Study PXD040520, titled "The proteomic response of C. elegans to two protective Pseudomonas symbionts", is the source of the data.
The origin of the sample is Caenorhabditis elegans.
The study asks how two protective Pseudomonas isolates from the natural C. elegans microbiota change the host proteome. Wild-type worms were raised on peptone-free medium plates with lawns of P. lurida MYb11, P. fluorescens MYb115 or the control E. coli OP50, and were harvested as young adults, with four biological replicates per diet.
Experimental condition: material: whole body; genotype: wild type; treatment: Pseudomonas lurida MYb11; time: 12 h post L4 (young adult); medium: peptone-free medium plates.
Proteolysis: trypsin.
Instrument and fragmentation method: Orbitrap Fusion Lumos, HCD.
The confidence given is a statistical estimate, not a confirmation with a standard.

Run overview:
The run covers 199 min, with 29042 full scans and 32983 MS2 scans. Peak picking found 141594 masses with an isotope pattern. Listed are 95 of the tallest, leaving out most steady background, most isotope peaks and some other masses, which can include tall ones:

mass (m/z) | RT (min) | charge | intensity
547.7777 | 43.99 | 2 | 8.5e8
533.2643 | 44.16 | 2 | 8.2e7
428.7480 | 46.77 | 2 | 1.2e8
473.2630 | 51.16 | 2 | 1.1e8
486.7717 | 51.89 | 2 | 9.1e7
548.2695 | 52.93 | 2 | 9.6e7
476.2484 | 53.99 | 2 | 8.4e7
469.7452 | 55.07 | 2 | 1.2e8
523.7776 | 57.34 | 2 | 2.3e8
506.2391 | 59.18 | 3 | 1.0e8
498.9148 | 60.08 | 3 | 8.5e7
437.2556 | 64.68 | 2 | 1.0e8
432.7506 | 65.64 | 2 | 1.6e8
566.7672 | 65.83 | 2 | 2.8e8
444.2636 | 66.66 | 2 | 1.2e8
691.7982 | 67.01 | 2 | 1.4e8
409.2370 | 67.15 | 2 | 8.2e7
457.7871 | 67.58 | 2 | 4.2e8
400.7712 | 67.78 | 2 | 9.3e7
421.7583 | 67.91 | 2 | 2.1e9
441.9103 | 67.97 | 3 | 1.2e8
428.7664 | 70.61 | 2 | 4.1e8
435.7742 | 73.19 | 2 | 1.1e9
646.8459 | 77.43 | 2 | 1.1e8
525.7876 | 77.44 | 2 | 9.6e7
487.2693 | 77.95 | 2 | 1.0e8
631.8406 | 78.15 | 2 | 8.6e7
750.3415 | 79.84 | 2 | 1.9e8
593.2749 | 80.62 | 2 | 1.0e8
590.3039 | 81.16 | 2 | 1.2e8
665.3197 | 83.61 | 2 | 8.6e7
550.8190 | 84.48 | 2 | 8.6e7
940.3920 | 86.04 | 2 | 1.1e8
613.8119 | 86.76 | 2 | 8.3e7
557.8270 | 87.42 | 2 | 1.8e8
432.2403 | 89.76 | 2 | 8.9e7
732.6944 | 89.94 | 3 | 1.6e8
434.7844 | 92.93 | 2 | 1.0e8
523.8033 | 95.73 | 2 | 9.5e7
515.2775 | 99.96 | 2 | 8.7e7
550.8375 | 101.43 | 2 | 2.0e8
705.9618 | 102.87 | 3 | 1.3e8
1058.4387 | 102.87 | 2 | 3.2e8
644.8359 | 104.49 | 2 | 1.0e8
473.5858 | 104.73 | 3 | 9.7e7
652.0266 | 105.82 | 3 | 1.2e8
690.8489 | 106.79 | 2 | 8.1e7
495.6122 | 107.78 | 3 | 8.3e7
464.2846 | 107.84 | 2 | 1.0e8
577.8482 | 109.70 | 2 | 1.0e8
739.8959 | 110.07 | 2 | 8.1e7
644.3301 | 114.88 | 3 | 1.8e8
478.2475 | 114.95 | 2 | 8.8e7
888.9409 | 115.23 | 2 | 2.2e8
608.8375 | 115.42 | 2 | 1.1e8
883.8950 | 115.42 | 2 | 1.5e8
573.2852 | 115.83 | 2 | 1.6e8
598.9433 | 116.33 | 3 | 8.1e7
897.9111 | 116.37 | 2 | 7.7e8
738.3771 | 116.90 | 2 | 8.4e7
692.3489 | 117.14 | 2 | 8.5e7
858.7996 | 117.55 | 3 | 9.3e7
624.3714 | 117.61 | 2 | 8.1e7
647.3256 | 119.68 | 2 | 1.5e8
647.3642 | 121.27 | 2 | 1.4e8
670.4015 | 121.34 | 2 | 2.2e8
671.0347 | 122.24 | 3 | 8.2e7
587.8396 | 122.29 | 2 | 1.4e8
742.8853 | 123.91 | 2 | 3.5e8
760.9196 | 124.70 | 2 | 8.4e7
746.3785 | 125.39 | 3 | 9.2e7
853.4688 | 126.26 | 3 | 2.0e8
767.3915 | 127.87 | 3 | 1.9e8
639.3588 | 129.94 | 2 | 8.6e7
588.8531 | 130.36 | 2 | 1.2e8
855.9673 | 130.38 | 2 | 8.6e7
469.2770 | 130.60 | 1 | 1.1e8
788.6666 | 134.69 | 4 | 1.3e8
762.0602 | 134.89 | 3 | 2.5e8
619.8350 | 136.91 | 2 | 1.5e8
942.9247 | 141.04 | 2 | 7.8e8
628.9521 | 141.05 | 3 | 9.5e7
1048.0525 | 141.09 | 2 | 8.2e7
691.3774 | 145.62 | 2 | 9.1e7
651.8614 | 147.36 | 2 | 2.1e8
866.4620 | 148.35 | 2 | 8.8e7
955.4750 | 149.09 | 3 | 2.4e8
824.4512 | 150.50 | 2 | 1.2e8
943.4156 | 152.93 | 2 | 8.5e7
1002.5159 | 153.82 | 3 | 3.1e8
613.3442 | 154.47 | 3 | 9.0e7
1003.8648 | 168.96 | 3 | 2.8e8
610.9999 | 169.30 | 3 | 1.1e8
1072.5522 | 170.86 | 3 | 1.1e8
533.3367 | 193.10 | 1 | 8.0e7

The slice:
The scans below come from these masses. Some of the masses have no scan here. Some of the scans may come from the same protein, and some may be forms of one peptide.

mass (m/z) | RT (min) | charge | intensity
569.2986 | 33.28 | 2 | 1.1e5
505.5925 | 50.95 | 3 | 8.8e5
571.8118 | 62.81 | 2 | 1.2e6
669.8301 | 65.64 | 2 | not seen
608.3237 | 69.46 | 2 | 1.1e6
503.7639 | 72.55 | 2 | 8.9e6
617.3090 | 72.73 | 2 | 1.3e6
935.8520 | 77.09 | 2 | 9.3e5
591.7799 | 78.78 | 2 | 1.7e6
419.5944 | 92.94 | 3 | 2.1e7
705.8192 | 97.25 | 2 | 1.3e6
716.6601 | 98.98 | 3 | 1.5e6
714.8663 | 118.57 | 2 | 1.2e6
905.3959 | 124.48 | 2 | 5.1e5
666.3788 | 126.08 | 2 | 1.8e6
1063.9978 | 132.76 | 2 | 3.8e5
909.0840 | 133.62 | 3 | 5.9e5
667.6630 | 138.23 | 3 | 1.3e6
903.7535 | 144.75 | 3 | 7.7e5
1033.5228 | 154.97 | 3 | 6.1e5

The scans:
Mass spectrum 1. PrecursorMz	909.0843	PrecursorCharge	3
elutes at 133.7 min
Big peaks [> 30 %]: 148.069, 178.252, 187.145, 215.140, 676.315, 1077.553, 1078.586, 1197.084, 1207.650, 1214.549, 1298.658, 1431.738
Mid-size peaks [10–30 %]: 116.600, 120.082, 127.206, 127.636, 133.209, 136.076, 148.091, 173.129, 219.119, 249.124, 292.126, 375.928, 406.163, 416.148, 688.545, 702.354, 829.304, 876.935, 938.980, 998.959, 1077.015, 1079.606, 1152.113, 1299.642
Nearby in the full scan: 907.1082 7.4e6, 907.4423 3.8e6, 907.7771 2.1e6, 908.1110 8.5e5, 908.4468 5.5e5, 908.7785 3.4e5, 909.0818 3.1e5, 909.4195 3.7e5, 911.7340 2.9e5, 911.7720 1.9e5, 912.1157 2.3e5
What each peak is: imm. F (120.082), a2 (187.145), b2 (215.140), y6 (676.315), y17^2+ (998.959), y19^2+ (1077.015), y11 (1214.549)
Likeliest peptide: TIDDQGVFFDM(+15.99)LLSHNAENTEGQK
Match confidence: 60%
Other possibilities: other - 40%
Protein: Amiloride-sensitive sodium channel (del-6, Q8MPW0), if the peptide is right

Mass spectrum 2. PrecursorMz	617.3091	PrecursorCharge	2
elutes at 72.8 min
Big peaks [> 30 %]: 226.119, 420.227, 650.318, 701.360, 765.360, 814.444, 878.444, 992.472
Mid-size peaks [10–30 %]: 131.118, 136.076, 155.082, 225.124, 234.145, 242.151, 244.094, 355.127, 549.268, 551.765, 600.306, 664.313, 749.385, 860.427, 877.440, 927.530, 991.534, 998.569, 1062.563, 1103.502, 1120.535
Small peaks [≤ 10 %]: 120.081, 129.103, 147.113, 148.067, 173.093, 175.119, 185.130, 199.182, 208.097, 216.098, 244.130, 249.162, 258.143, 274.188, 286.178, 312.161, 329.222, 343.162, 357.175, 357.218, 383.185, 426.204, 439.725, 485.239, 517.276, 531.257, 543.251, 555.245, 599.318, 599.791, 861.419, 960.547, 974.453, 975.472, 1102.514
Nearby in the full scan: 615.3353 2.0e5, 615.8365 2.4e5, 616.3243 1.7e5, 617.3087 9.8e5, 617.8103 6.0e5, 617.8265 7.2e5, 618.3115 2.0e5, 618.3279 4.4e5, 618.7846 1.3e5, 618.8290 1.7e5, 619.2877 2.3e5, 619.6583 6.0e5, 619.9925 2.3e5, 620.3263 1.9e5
What each peak is: y1-H2O (129.103), y1 (147.113), internal QD-CO (216.098), b2-NH3 (225.124), y2 (234.145), b2 (242.151), internal QD (244.094), internal DQV (343.162), b3 (357.175), y3 (420.227), b4 (485.239), y4-H2O (531.257), y4 (549.268), y9-H2O^2+ (551.765), y5 (650.318), y6 (749.385), y7-NH3 (860.427), y7 (877.440), y8-H2O (974.453), y8 (992.472), y9-H2O (1102.514), y9-NH3 (1103.502), y9 (1120.535)
Likeliest peptide: IQDQVTEWSK
Match confidence: 99%
Other possibilities: none close
Protein: Delta(24)-sterol reductase (CELE_Y7A5A.1, Q9XVZ2)
Likely interfering peptide: ATALLTM(+15.99)NEVR (2+, m/z 617.83): b2 (173.093), y1 (175.119), b3 (244.130), y2 (274.188), y4 (517.276), y5 (664.313), y6 (765.360), y7 (878.444), y9 (1062.563)

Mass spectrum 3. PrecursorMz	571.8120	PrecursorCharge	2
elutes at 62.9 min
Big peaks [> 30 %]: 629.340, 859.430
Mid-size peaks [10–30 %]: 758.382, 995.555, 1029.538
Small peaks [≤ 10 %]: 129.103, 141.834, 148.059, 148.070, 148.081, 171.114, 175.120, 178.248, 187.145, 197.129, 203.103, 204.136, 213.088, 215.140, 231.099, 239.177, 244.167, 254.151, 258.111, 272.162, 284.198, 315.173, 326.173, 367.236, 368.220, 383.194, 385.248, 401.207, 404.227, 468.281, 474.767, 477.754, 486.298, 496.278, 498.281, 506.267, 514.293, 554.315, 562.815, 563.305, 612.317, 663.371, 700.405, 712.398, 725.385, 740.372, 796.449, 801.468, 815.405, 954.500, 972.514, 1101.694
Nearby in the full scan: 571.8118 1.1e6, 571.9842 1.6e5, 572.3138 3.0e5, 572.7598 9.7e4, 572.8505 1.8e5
What each peak is: b2 (171.114), y1 (175.120), internal LT-CO (187.145), internal LT-H2O (197.129), internal TE-CO (203.103), internal TE-H2O (213.088), internal LT (215.140), internal TE (231.099), internal GLT-H2O (254.151), internal GLT (272.162), b3 (284.198), y5^2+ (315.173), b4-H2O (367.236), b4 (385.248), internal GLTE (401.207), y3 (404.227), y8-H2O^2+ (477.754), a5 (486.298), b5-H2O (496.278), y9-H2O^2+ (506.267), b5 (514.293), precursor-H2O^2+ (562.815), precursor-NH3^2+ (563.305), y5-NH3 (612.317), y5 (629.340), y6-H2O (740.372), y6 (758.382), y7 (859.430), y8-H2O (954.500), y8 (972.514), y9 (1029.538)
Likeliest peptide: LGLTEPQTQR
Match confidence: 99%
Other possibilities: none close
Protein: Dual specificity mitogen-activated protein kinase kinase mek-2 (mek-2, Q10664)

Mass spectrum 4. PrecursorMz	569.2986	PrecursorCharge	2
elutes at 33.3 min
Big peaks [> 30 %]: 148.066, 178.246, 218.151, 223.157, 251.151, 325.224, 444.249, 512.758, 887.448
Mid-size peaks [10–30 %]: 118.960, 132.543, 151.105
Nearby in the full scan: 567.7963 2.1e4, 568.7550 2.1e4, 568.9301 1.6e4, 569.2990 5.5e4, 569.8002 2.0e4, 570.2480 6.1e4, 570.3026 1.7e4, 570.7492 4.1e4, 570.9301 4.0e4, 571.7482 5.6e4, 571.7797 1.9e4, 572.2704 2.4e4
What each peak is: y2 (218.151), a2 (223.157), b2 (251.151), y4 (444.249), y9^2+ (512.758), y8 (887.448)
Likeliest peptide: LHETNVPEAK
Match confidence: 90%
Other possibilities: none close
Protein: Phospholipid/glycerol acyltransferase domain-containing protein (acl-5, Q21812)

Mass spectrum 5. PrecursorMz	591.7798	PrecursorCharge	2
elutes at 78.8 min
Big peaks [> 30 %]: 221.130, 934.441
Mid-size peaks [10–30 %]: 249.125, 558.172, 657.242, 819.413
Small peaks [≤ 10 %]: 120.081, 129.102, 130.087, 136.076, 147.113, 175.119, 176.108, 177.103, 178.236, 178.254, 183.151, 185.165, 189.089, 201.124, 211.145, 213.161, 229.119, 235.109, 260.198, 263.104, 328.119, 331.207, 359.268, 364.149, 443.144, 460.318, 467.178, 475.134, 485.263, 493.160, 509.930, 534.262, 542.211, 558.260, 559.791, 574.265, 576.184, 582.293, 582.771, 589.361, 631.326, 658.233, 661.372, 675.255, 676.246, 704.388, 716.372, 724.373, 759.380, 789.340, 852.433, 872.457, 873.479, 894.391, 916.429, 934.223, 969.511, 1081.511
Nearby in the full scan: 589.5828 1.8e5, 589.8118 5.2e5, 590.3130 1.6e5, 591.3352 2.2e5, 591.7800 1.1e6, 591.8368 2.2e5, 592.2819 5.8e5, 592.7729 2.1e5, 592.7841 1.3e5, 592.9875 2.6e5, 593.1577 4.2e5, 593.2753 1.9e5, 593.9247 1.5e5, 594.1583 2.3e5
What each peak is: imm. F (120.081), y1-H2O (129.102), y1-NH3 (130.087), y1 (147.113), internal VI-CO (185.165), internal TV (201.124), internal VI (213.161), a2 (221.130), internal FD-CO (235.109), b2 (249.125), y2 (260.198), internal FD (263.104), y3 (359.268), b3 (364.149), y4 (460.318), internal DDDE (475.134), internal FDDD (493.160), y5 (589.361), y6 (704.388), y7 (819.413), y8-H2O (916.429), y8 (934.441), y9 (1081.511)
Likeliest peptide: TFDDDETVIK
Match confidence: 99%
Other possibilities: none close
Protein: Amiloride-sensitive sodium channel (del-6, Q8MPW0)

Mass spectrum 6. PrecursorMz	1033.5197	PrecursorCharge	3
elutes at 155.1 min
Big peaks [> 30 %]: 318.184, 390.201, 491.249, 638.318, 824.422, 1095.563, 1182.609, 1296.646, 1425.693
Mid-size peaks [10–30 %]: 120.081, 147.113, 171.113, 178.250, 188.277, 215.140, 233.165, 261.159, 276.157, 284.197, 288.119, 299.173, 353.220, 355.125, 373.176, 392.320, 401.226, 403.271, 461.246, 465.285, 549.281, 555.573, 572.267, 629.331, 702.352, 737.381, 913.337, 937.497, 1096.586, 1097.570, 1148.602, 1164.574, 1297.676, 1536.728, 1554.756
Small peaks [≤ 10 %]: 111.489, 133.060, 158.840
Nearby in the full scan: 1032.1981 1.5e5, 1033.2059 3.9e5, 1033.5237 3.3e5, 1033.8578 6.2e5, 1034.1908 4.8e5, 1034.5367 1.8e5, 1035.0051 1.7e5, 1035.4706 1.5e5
What each peak is: imm. F (120.081), y1 (147.113), b2 (171.113), internal LT (215.140), y2 (276.157), internal TAD (288.119), internal QGL (299.173), b3 (318.184), y3-NH3 (373.176), y3 (390.201), internal AFIE (461.246), y4 (491.249), b6-H2O (629.331), y5 (638.318), y6 (737.381), y7 (824.422), y8 (937.497), y10 (1095.563), b11 (1148.602), y11 (1182.609), y12 (1296.646), y13 (1425.693), y14-NH3 (1536.728)
Likeliest peptide: VAFIESLTTADVQGLQENSGTLSVFTNEK
Match confidence: 99%
Other possibilities: none close
Protein: Aminomethyltransferase (gcst-1, Q22968)

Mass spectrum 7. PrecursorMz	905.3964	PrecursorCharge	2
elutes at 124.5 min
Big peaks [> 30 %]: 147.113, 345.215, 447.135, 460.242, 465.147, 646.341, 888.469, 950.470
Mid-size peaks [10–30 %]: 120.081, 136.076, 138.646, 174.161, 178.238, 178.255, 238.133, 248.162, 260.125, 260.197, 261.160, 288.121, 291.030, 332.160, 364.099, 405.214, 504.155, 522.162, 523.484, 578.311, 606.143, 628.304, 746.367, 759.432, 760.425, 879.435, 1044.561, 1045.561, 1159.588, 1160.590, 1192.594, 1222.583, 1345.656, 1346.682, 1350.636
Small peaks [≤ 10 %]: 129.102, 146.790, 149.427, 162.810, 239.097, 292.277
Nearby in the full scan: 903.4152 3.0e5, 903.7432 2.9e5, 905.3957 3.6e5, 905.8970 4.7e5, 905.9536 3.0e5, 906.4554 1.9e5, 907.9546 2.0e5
What each peak is: y1-H2O (129.102), imm. Y (136.076), y1 (147.113), y2 (248.162), internal TGE (288.121), y3 (345.215), b3 (364.099), b4-H2O (447.135), y4 (460.242), b4 (465.147), b5-H2O (504.155), b5 (522.162), y6 (646.341), y7 (759.432), y8 (888.469), y10 (1044.561), y10 isotope (1045.561), y11 (1159.588), y11 isotope (1160.590), y13 (1345.656)
Likeliest peptide: C(+39.99)GYTGEDGVEISVDPTK
Match confidence: 70%
Other possibilities: other - 30%
Protein: Aminomethyltransferase (gcst-1, Q22968), if the peptide is right

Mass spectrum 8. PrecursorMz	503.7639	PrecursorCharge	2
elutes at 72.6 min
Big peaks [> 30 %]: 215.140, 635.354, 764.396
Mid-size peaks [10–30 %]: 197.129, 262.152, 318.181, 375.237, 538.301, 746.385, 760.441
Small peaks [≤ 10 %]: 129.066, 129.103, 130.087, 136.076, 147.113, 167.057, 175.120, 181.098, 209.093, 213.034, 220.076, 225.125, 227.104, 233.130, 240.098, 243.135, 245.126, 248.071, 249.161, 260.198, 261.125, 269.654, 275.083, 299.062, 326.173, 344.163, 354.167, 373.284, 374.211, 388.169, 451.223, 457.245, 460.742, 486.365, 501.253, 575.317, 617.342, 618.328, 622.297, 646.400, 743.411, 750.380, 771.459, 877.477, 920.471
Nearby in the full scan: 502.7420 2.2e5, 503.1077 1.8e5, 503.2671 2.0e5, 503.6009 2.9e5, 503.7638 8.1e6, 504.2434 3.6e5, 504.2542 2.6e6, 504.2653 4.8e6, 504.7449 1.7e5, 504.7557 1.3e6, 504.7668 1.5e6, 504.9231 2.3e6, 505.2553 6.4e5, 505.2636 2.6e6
What each peak is: imm. Y (136.076), y1 (175.120), internal EP-H2O (209.093), a2 (215.140), b2-H2O (225.125), internal EP (227.104), internal PY-CO (233.130), b2 (243.135), y2-NH3 (245.126), internal PY (261.125), y2 (262.152), y4^2+ (269.654), y5^2+ (318.181), b3-H2O (354.167), internal PYI (374.211), y3 (375.237), b4-H2O (451.223), y4 (538.301), y5-H2O (617.342), y5-NH3 (618.328), y5 (635.354), y6-H2O (746.385), y6 (764.396), y7 (877.477)
Likeliest peptide: EIEPYISR
Match confidence: 99%
Other possibilities: none close
Protein: Collagen alpha-2(IV) chain (let-2, P17140)
Likely interfering peptide: SC(+57.02)NC(+57.02)LLLK (2+, m/z 504.25): y1 (147.113), b2 (248.071), y2 (260.198), y3 (373.284), y4 (486.365), y5 (646.400), y6 (760.441), y7 (920.471)

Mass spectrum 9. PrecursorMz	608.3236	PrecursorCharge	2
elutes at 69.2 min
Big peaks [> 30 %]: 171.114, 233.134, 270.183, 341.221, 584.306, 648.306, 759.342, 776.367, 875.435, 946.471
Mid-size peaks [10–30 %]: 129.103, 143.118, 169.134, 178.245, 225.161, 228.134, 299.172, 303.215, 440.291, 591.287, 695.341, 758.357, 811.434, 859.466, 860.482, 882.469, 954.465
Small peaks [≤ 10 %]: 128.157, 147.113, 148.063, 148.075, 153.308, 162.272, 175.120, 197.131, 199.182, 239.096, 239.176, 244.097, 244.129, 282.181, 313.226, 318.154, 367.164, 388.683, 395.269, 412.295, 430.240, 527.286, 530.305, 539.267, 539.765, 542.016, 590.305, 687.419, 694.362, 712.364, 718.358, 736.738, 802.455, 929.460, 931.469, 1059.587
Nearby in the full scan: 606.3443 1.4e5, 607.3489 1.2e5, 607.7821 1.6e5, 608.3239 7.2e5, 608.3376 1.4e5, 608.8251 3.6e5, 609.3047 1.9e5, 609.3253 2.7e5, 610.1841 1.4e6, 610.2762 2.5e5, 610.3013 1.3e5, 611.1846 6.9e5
What each peak is: y1-H2O (129.103), a2 (143.118), y1 (147.113), b2 (171.114), internal VQ (228.134), b3 (270.183), internal AVQ (299.172), a4 (313.226), b4 (341.221), y7^2+ (388.683), a5 (412.295), b5 (440.291), y5-CH4SO (527.286), y6-CH4SO (584.306), y5 (591.287), y6 (648.306), y7-CH4SO (712.364), y7-H2O (758.357), y7-NH3 (759.342), y7 (776.367), y8-CH4SO (811.434), y8 (875.435), y9-CH4SO (882.469), y9 (946.471)
Likeliest peptide: GLVAVQGPEM(+15.99)AK
Match confidence: 99%
Other possibilities: none close
Protein: Aminomethyltransferase (gcst-1, Q22968)

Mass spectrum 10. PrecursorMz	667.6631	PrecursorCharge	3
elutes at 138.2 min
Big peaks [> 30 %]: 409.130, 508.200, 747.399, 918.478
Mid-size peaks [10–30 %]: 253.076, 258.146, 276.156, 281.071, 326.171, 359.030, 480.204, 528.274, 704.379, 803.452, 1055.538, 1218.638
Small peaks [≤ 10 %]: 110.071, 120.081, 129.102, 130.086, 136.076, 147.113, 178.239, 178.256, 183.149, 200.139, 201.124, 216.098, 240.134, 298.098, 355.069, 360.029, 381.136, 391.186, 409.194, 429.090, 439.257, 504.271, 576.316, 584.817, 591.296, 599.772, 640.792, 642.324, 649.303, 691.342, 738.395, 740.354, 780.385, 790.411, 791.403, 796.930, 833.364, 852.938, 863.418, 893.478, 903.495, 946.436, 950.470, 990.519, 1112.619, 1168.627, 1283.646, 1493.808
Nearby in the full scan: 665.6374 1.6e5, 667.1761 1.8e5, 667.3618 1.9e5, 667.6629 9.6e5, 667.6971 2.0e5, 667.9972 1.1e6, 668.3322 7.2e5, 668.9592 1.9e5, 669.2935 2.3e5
What each peak is: imm. H (110.071), y1-H2O (129.102), y1-NH3 (130.086), y1 (147.113), internal LS (201.124), a2 (253.076), y2-H2O (258.146), y2 (276.156), b2 (281.071), internal PID (326.171), a3 (381.136), y3 (391.186), b3 (409.130), internal PIDL (439.257), a4 (480.204), y4 (504.271), b4 (508.200), y9^2+ (528.274), internal PIDLH (576.316), y10^2+ (584.817), y5 (591.296), b10^2+ (599.772), b11-NH3^2+ (640.792), y11^2+ (642.324), b11^2+ (649.303), internal PIDLHD (691.342), y6 (704.379), y13-H2O^2+ (738.395), b13-H2O^2+ (740.354), y13^2+ (747.399), y14^2+ (796.930), y7 (803.452), b7 (833.364), b15^2+ (863.418), y8 (918.478), b8 (946.436), y9 (1055.538), y10 (1168.627), y11 (1283.646), y13 (1493.808)
Likeliest peptide: C(+39.99)HQVPIDLHDVLSLDEK
Match confidence: 75%
Other possibilities: other - 25%
Protein: Delta(24)-sterol reductase (CELE_Y7A5A.1, Q9XVZ2), if the peptide is right

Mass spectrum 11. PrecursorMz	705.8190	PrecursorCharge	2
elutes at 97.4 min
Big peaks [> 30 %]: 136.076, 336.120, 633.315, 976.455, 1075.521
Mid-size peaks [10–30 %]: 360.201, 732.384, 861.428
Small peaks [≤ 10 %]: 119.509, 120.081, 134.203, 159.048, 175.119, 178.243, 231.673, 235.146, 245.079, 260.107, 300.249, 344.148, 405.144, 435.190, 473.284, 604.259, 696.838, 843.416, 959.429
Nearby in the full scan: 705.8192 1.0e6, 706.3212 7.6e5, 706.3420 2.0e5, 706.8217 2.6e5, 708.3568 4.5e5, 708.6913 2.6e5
What each peak is: imm. Y (136.076), y1 (175.119), internal DE (245.079), internal VC(+57.02) (260.107), b3 (336.120), internal VDE (344.148), y3 (360.201), b4 (435.190), y4 (473.284), y5 (633.315), y6 (732.384), y7-H2O (843.416), y7 (861.428), y8-NH3 (959.429), y8 (976.455), y9 (1075.521)
Likeliest peptide: DGYVDEVC(+57.02)LGQR
Match confidence: 99%
Other possibilities: none close
Protein: Amiloride-sensitive sodium channel (del-6, Q8MPW0)

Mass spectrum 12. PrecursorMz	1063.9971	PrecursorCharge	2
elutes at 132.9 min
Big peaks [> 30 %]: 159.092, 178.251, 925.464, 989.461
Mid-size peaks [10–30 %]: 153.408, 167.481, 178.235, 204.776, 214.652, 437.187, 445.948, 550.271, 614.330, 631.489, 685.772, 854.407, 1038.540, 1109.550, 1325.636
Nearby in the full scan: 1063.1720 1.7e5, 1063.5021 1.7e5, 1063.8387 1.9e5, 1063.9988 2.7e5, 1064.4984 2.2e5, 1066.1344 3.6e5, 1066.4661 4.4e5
What each peak is: imm. W (159.092), b3 (437.187), b4 (550.271), y5 (614.330), y8 (989.461), y9-CH4SO (1038.540)
Likeliest peptide: SYWLSTSEAIPMM(+15.99)PVNER
Match confidence: 30%
Other possibilities: SYWLSTSEAIPM(+15.99)MPVNER - 25%; other - 45%
Positional isomers that this scan does not fully resolve.
Protein: Collagen alpha-2(IV) chain (let-2, P17140), if the peptide is right

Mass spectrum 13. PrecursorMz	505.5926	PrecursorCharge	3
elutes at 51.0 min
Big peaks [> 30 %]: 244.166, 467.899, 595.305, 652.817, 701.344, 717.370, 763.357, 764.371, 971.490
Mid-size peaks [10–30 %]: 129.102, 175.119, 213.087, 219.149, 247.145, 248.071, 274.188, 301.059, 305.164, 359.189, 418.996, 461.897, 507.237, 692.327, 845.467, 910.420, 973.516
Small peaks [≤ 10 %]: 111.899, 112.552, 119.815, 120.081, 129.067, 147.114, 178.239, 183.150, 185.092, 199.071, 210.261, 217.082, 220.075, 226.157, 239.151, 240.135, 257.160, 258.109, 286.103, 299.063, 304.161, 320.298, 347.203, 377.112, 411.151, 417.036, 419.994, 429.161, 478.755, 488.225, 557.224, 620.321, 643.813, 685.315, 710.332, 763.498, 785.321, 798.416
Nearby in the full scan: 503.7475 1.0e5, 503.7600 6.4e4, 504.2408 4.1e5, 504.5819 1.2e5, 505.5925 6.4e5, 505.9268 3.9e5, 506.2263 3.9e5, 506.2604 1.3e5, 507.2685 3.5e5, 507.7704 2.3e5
What each peak is: y1 (175.119), a2 (183.150), y3 (347.203), y6^2+ (359.189), internal PDSE (429.161), y12^3+ (467.899), y8-NH3^2+ (478.755), y4 (507.237), internal PDSEQ (557.224), y10^2+ (595.305), y5 (620.321), y11-H2O^2+ (643.813), y11^2+ (652.817), internal PDSEQK (685.315), y12^2+ (701.344), y6 (717.370), y7 (845.467), y8 (973.516)
Likeliest peptide: LPDSEQKPLC(+57.02)TAR
Match confidence: 99%
Other possibilities: none close
Protein: Delta(24)-sterol reductase (CELE_Y7A5A.1, Q9XVZ2)

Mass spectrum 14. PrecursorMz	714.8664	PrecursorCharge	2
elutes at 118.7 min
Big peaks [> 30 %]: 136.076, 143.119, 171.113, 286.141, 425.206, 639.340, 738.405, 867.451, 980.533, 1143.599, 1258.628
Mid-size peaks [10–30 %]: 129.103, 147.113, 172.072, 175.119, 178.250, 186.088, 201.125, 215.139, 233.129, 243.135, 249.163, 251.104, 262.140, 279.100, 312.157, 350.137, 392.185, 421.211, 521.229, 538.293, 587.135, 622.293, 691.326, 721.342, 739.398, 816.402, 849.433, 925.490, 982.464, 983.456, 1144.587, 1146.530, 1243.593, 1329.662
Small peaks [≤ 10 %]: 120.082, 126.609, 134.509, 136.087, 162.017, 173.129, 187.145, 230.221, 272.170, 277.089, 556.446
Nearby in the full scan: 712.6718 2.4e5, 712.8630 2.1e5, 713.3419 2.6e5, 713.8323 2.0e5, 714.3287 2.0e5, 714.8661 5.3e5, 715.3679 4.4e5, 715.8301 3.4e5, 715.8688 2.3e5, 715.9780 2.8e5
What each peak is: y1-H2O (129.103), imm. Y (136.076), a2 (143.119), y1 (147.113), b2 (171.113), internal VT-CO (173.129), internal TI-CO (187.145), internal VT (201.125), internal TI (215.139), internal LE (243.135), internal DY-CO (251.104), y2 (262.140), internal DY (279.100), b3 (286.141), internal ADY (350.137), internal DYL (392.185), y3 (425.206), internal DYLE (521.229), y4 (538.293), y5 (639.340), b6 (691.326), y6 (738.405), y7-H2O (849.433), y7 (867.451), y8 (980.533), y9 (1143.599), y10 (1258.628), y11 (1329.662)
Likeliest peptide: VADYLEVTIYDK
Match confidence: 99%
Other possibilities: none close
Protein: Delta(24)-sterol reductase (CELE_Y7A5A.1, Q9XVZ2)

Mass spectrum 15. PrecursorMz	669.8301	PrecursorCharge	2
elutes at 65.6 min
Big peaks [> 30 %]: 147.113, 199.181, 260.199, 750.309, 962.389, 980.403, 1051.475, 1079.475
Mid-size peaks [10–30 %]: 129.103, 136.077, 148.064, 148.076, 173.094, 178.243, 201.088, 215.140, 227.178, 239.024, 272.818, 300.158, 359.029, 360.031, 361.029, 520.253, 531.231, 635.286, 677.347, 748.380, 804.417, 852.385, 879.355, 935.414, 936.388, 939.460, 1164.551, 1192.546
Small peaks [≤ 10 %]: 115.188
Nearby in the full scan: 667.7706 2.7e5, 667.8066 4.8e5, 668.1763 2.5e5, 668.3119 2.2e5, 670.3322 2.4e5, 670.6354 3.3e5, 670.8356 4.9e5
Relative to scan 5, the neutral mass is about 156.10 Da heavier. Shared peaks include that scan's y1 and y2. Moved by the same mass: that scan's b3 to 520.253 (b4 here).
What each peak is: y1-H2O (129.103), y1 (147.113), y2 (260.199), b4 (520.253), b9-H2O^2+ (531.231), b5 (635.286), b6 (750.309), b7 (879.355), b8-H2O (962.389), b8 (980.403), a9 (1051.475), b9 (1079.475), y10-H2O (1164.551), b10 (1192.546)
Likeliest peptide: RTFDDDETVIK
Match confidence: 99%
Other possibilities: none close
Protein: Amiloride-sensitive sodium channel (del-6, Q8MPW0)

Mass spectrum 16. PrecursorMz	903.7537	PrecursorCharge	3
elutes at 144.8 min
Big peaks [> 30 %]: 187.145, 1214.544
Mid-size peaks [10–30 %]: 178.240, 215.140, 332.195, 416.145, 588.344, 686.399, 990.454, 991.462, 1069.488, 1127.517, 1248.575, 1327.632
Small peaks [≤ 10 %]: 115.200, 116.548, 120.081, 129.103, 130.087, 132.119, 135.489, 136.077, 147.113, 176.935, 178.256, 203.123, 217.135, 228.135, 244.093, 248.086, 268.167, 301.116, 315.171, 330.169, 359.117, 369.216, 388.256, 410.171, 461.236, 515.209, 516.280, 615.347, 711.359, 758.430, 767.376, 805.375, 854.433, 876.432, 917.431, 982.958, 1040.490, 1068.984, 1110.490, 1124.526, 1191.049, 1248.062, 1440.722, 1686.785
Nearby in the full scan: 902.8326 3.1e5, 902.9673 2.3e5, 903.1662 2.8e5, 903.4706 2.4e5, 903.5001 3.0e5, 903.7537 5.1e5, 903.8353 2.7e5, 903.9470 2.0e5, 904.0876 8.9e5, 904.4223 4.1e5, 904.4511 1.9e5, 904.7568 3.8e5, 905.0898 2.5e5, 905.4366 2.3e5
What each peak is: imm. F (120.081), y1-H2O (129.103), y1-NH3 (130.087), y1 (147.113), a2 (187.145), b2 (215.140), internal DQ (244.093), internal DQG (301.116), y3-NH3 (315.171), b3 (330.169), y3 (332.195), internal FFD (410.171), internal DDQG (416.145), y4 (461.236), y7 (805.375), b16^2+ (917.431), y9 (990.454), y9 isotope (991.462), y18^2+ (1040.490), y10-NH3 (1110.490), y20-NH3^2+ (1124.526), y10 (1127.517), y11 (1214.544), y22^2+ (1248.062), y12 (1327.632), y13 (1440.722), y15 (1686.785)
Likeliest peptide: TIDDQGVFFDMLLSHNAENTEGQK
Match confidence: 99%
Other possibilities: none close
Protein: Amiloride-sensitive sodium channel (del-6, Q8MPW0)

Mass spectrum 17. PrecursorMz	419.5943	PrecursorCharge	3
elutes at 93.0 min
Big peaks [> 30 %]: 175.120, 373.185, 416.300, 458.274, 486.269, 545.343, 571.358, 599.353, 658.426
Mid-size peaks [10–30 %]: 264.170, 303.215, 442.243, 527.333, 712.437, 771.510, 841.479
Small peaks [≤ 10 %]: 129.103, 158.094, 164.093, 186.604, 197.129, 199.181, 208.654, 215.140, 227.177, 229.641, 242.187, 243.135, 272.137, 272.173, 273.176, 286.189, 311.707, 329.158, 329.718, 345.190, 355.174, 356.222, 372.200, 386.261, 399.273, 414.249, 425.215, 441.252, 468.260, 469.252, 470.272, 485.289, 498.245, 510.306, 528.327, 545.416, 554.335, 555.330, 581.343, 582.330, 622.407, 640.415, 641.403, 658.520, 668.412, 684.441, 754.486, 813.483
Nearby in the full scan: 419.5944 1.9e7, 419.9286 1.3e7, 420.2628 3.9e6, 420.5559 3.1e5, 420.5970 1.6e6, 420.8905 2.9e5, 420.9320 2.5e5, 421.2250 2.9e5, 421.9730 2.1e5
What each peak is: y1-NH3 (158.094), y1 (175.120), y3^2+ (208.654), y5^2+ (329.718), y3-NH3 (399.273), y3 (416.300), b8^2+ (485.289), internal SLER (486.269), internal REIK (527.333), a5 (571.358), b5-H2O (581.343), b5-NH3 (582.330), b5 (599.353), y5-H2O (640.415), y5-NH3 (641.403), y5 (658.426), a7 (813.483), b7 (841.479)
Likeliest peptide: ISLEREIKIR
Match confidence: 35%
Other possibilities: ISLERIEKIR - 15%; NVLSALEIIKR selected as M+1 - 10%; other - 40%
Protein: C2 domain-containing protein (mks-6, Q21303), if the peptide is right

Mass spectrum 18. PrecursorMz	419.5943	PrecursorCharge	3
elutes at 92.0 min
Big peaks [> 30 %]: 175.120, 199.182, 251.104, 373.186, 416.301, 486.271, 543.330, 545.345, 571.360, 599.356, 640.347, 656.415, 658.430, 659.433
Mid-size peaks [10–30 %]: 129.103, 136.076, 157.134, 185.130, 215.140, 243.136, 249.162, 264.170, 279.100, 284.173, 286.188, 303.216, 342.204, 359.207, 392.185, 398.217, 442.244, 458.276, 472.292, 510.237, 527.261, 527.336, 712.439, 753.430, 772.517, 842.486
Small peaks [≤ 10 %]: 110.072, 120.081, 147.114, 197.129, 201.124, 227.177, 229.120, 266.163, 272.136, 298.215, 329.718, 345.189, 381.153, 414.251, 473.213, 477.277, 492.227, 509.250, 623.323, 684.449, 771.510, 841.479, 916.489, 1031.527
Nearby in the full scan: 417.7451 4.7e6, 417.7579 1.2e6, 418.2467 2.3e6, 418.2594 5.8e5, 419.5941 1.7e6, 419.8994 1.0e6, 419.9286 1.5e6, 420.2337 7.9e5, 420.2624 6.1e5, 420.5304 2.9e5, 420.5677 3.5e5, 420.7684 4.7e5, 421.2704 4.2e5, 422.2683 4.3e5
What each peak is: y1 (175.120), b2 (201.124), y5^2+ (329.718), y3 (416.301), y7^2+ (472.292), internal SLER (486.271), internal REIK (527.336), a5 (571.360), b5 (599.356), y5 (658.430), b7 (841.479)
Likeliest peptide: ISLEREIKIR
Match confidence: 90%
Other possibilities: ISLERIEKIR - 5%
These differ by one swap of neighbours.
Protein: C2 domain-containing protein (mks-6, Q21303)
Likely interfering peptide: IIDYLIENHK (3+, m/z 419.90): y1 (147.114), b2 (227.177), y2 (284.173), b3 (342.204), y3 (398.217), y4 (527.261), y5 (640.347), y6 (753.430), y7 (916.489), y8 (1031.527)

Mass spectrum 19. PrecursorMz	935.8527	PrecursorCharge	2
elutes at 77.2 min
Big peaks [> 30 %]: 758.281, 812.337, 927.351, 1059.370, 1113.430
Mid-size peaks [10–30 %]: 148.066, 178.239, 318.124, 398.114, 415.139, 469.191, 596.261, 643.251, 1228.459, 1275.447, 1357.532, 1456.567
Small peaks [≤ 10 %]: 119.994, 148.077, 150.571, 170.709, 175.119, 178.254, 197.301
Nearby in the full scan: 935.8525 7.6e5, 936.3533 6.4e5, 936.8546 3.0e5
What each peak is: y1 (175.119), y2-NH3 (318.124), b3-NH3 (398.114), b3 (415.139), y4 (596.261), b5 (643.251), b6 (758.281), y6 (812.337), b9 (1059.370), y9 (1113.430), y10 (1228.459), b11 (1275.447), y12 (1456.567)
Likeliest peptide: C(+39.99)RDVEDGEDSEFNC(+57.02)R
Match confidence: 70%
Other possibilities: other - 30%
Protein: Amiloride-sensitive sodium channel (del-6, Q8MPW0), if the peptide is right

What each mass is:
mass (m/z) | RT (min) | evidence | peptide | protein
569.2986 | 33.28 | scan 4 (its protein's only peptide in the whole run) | LHETNVPEAK | acl-5 (rests on one peptide)
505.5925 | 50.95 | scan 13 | LPDSEQKPLC(+57.02)TAR | Delta(24)-sterol reductase (Q9XVZ2)
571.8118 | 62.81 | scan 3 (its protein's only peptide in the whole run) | LGLTEPQTQR | mek-2 (rests on one peptide)
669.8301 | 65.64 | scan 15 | RTFDDDETVIK | del-6
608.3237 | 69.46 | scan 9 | GLVAVQGPEM(+15.99)AK | gcst-1
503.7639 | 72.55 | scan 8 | EIEPYISR | let-2
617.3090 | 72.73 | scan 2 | IQDQVTEWSK | Delta(24)-sterol reductase (Q9XVZ2)
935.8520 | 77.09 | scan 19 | C(+39.99)RDVEDGEDSEFNC(+57.02)R (uncertain) | del-6, if the peptide is right
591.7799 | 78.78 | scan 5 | TFDDDETVIK | del-6
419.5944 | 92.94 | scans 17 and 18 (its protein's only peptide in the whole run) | ISLEREIKIR | mks-6 (rests on one peptide)
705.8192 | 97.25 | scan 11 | DGYVDEVC(+57.02)LGQR | del-6
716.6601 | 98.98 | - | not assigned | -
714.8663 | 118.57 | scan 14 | VADYLEVTIYDK | Delta(24)-sterol reductase (Q9XVZ2)
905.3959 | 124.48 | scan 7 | C(+39.99)GYTGEDGVEISVDPTK (uncertain) | gcst-1, if the peptide is right
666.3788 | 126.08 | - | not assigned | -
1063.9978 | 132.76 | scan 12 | SYWLSTSEAIPMM(+15.99)PVNER (only a guess) | let-2, if the peptide is right
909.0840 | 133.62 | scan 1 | TIDDQGVFFDM(+15.99)LLSHNAENTEGQK (uncertain) | del-6, if the peptide is right
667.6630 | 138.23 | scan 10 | C(+39.99)HQVPIDLHDVLSLDEK (uncertain) | Delta(24)-sterol reductase (Q9XVZ2), if the peptide is right
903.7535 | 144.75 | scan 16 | TIDDQGVFFDMLLSHNAENTEGQK | del-6
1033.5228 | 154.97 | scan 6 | VAFIESLTTADVQGLQENSGTLSVFTNEK | gcst-1

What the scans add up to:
- Scans 2, 13 and 14: 3 peptides of Delta(24)-sterol reductase (CELE_Y7A5A.1, Q9XVZ2). These scans cover residues 60-82 and 256-267 of its 538 residues. Scan 10 may belong here too.
- Scans 5, 11, 15 and 16: 4 peptides of Amiloride-sensitive sodium channel (del-6, Q8MPW0). These scans cover residues 218-228, 254-277 and 304-315 of its 577 residues. Scans 1 and 19 may belong here too.
- Scans 6 and 9: 2 peptides of Aminomethyltransferase (gcst-1, Q22968). These scans cover residues 88-116 and 172-183 of its 402 residues. Scan 7 may belong here too.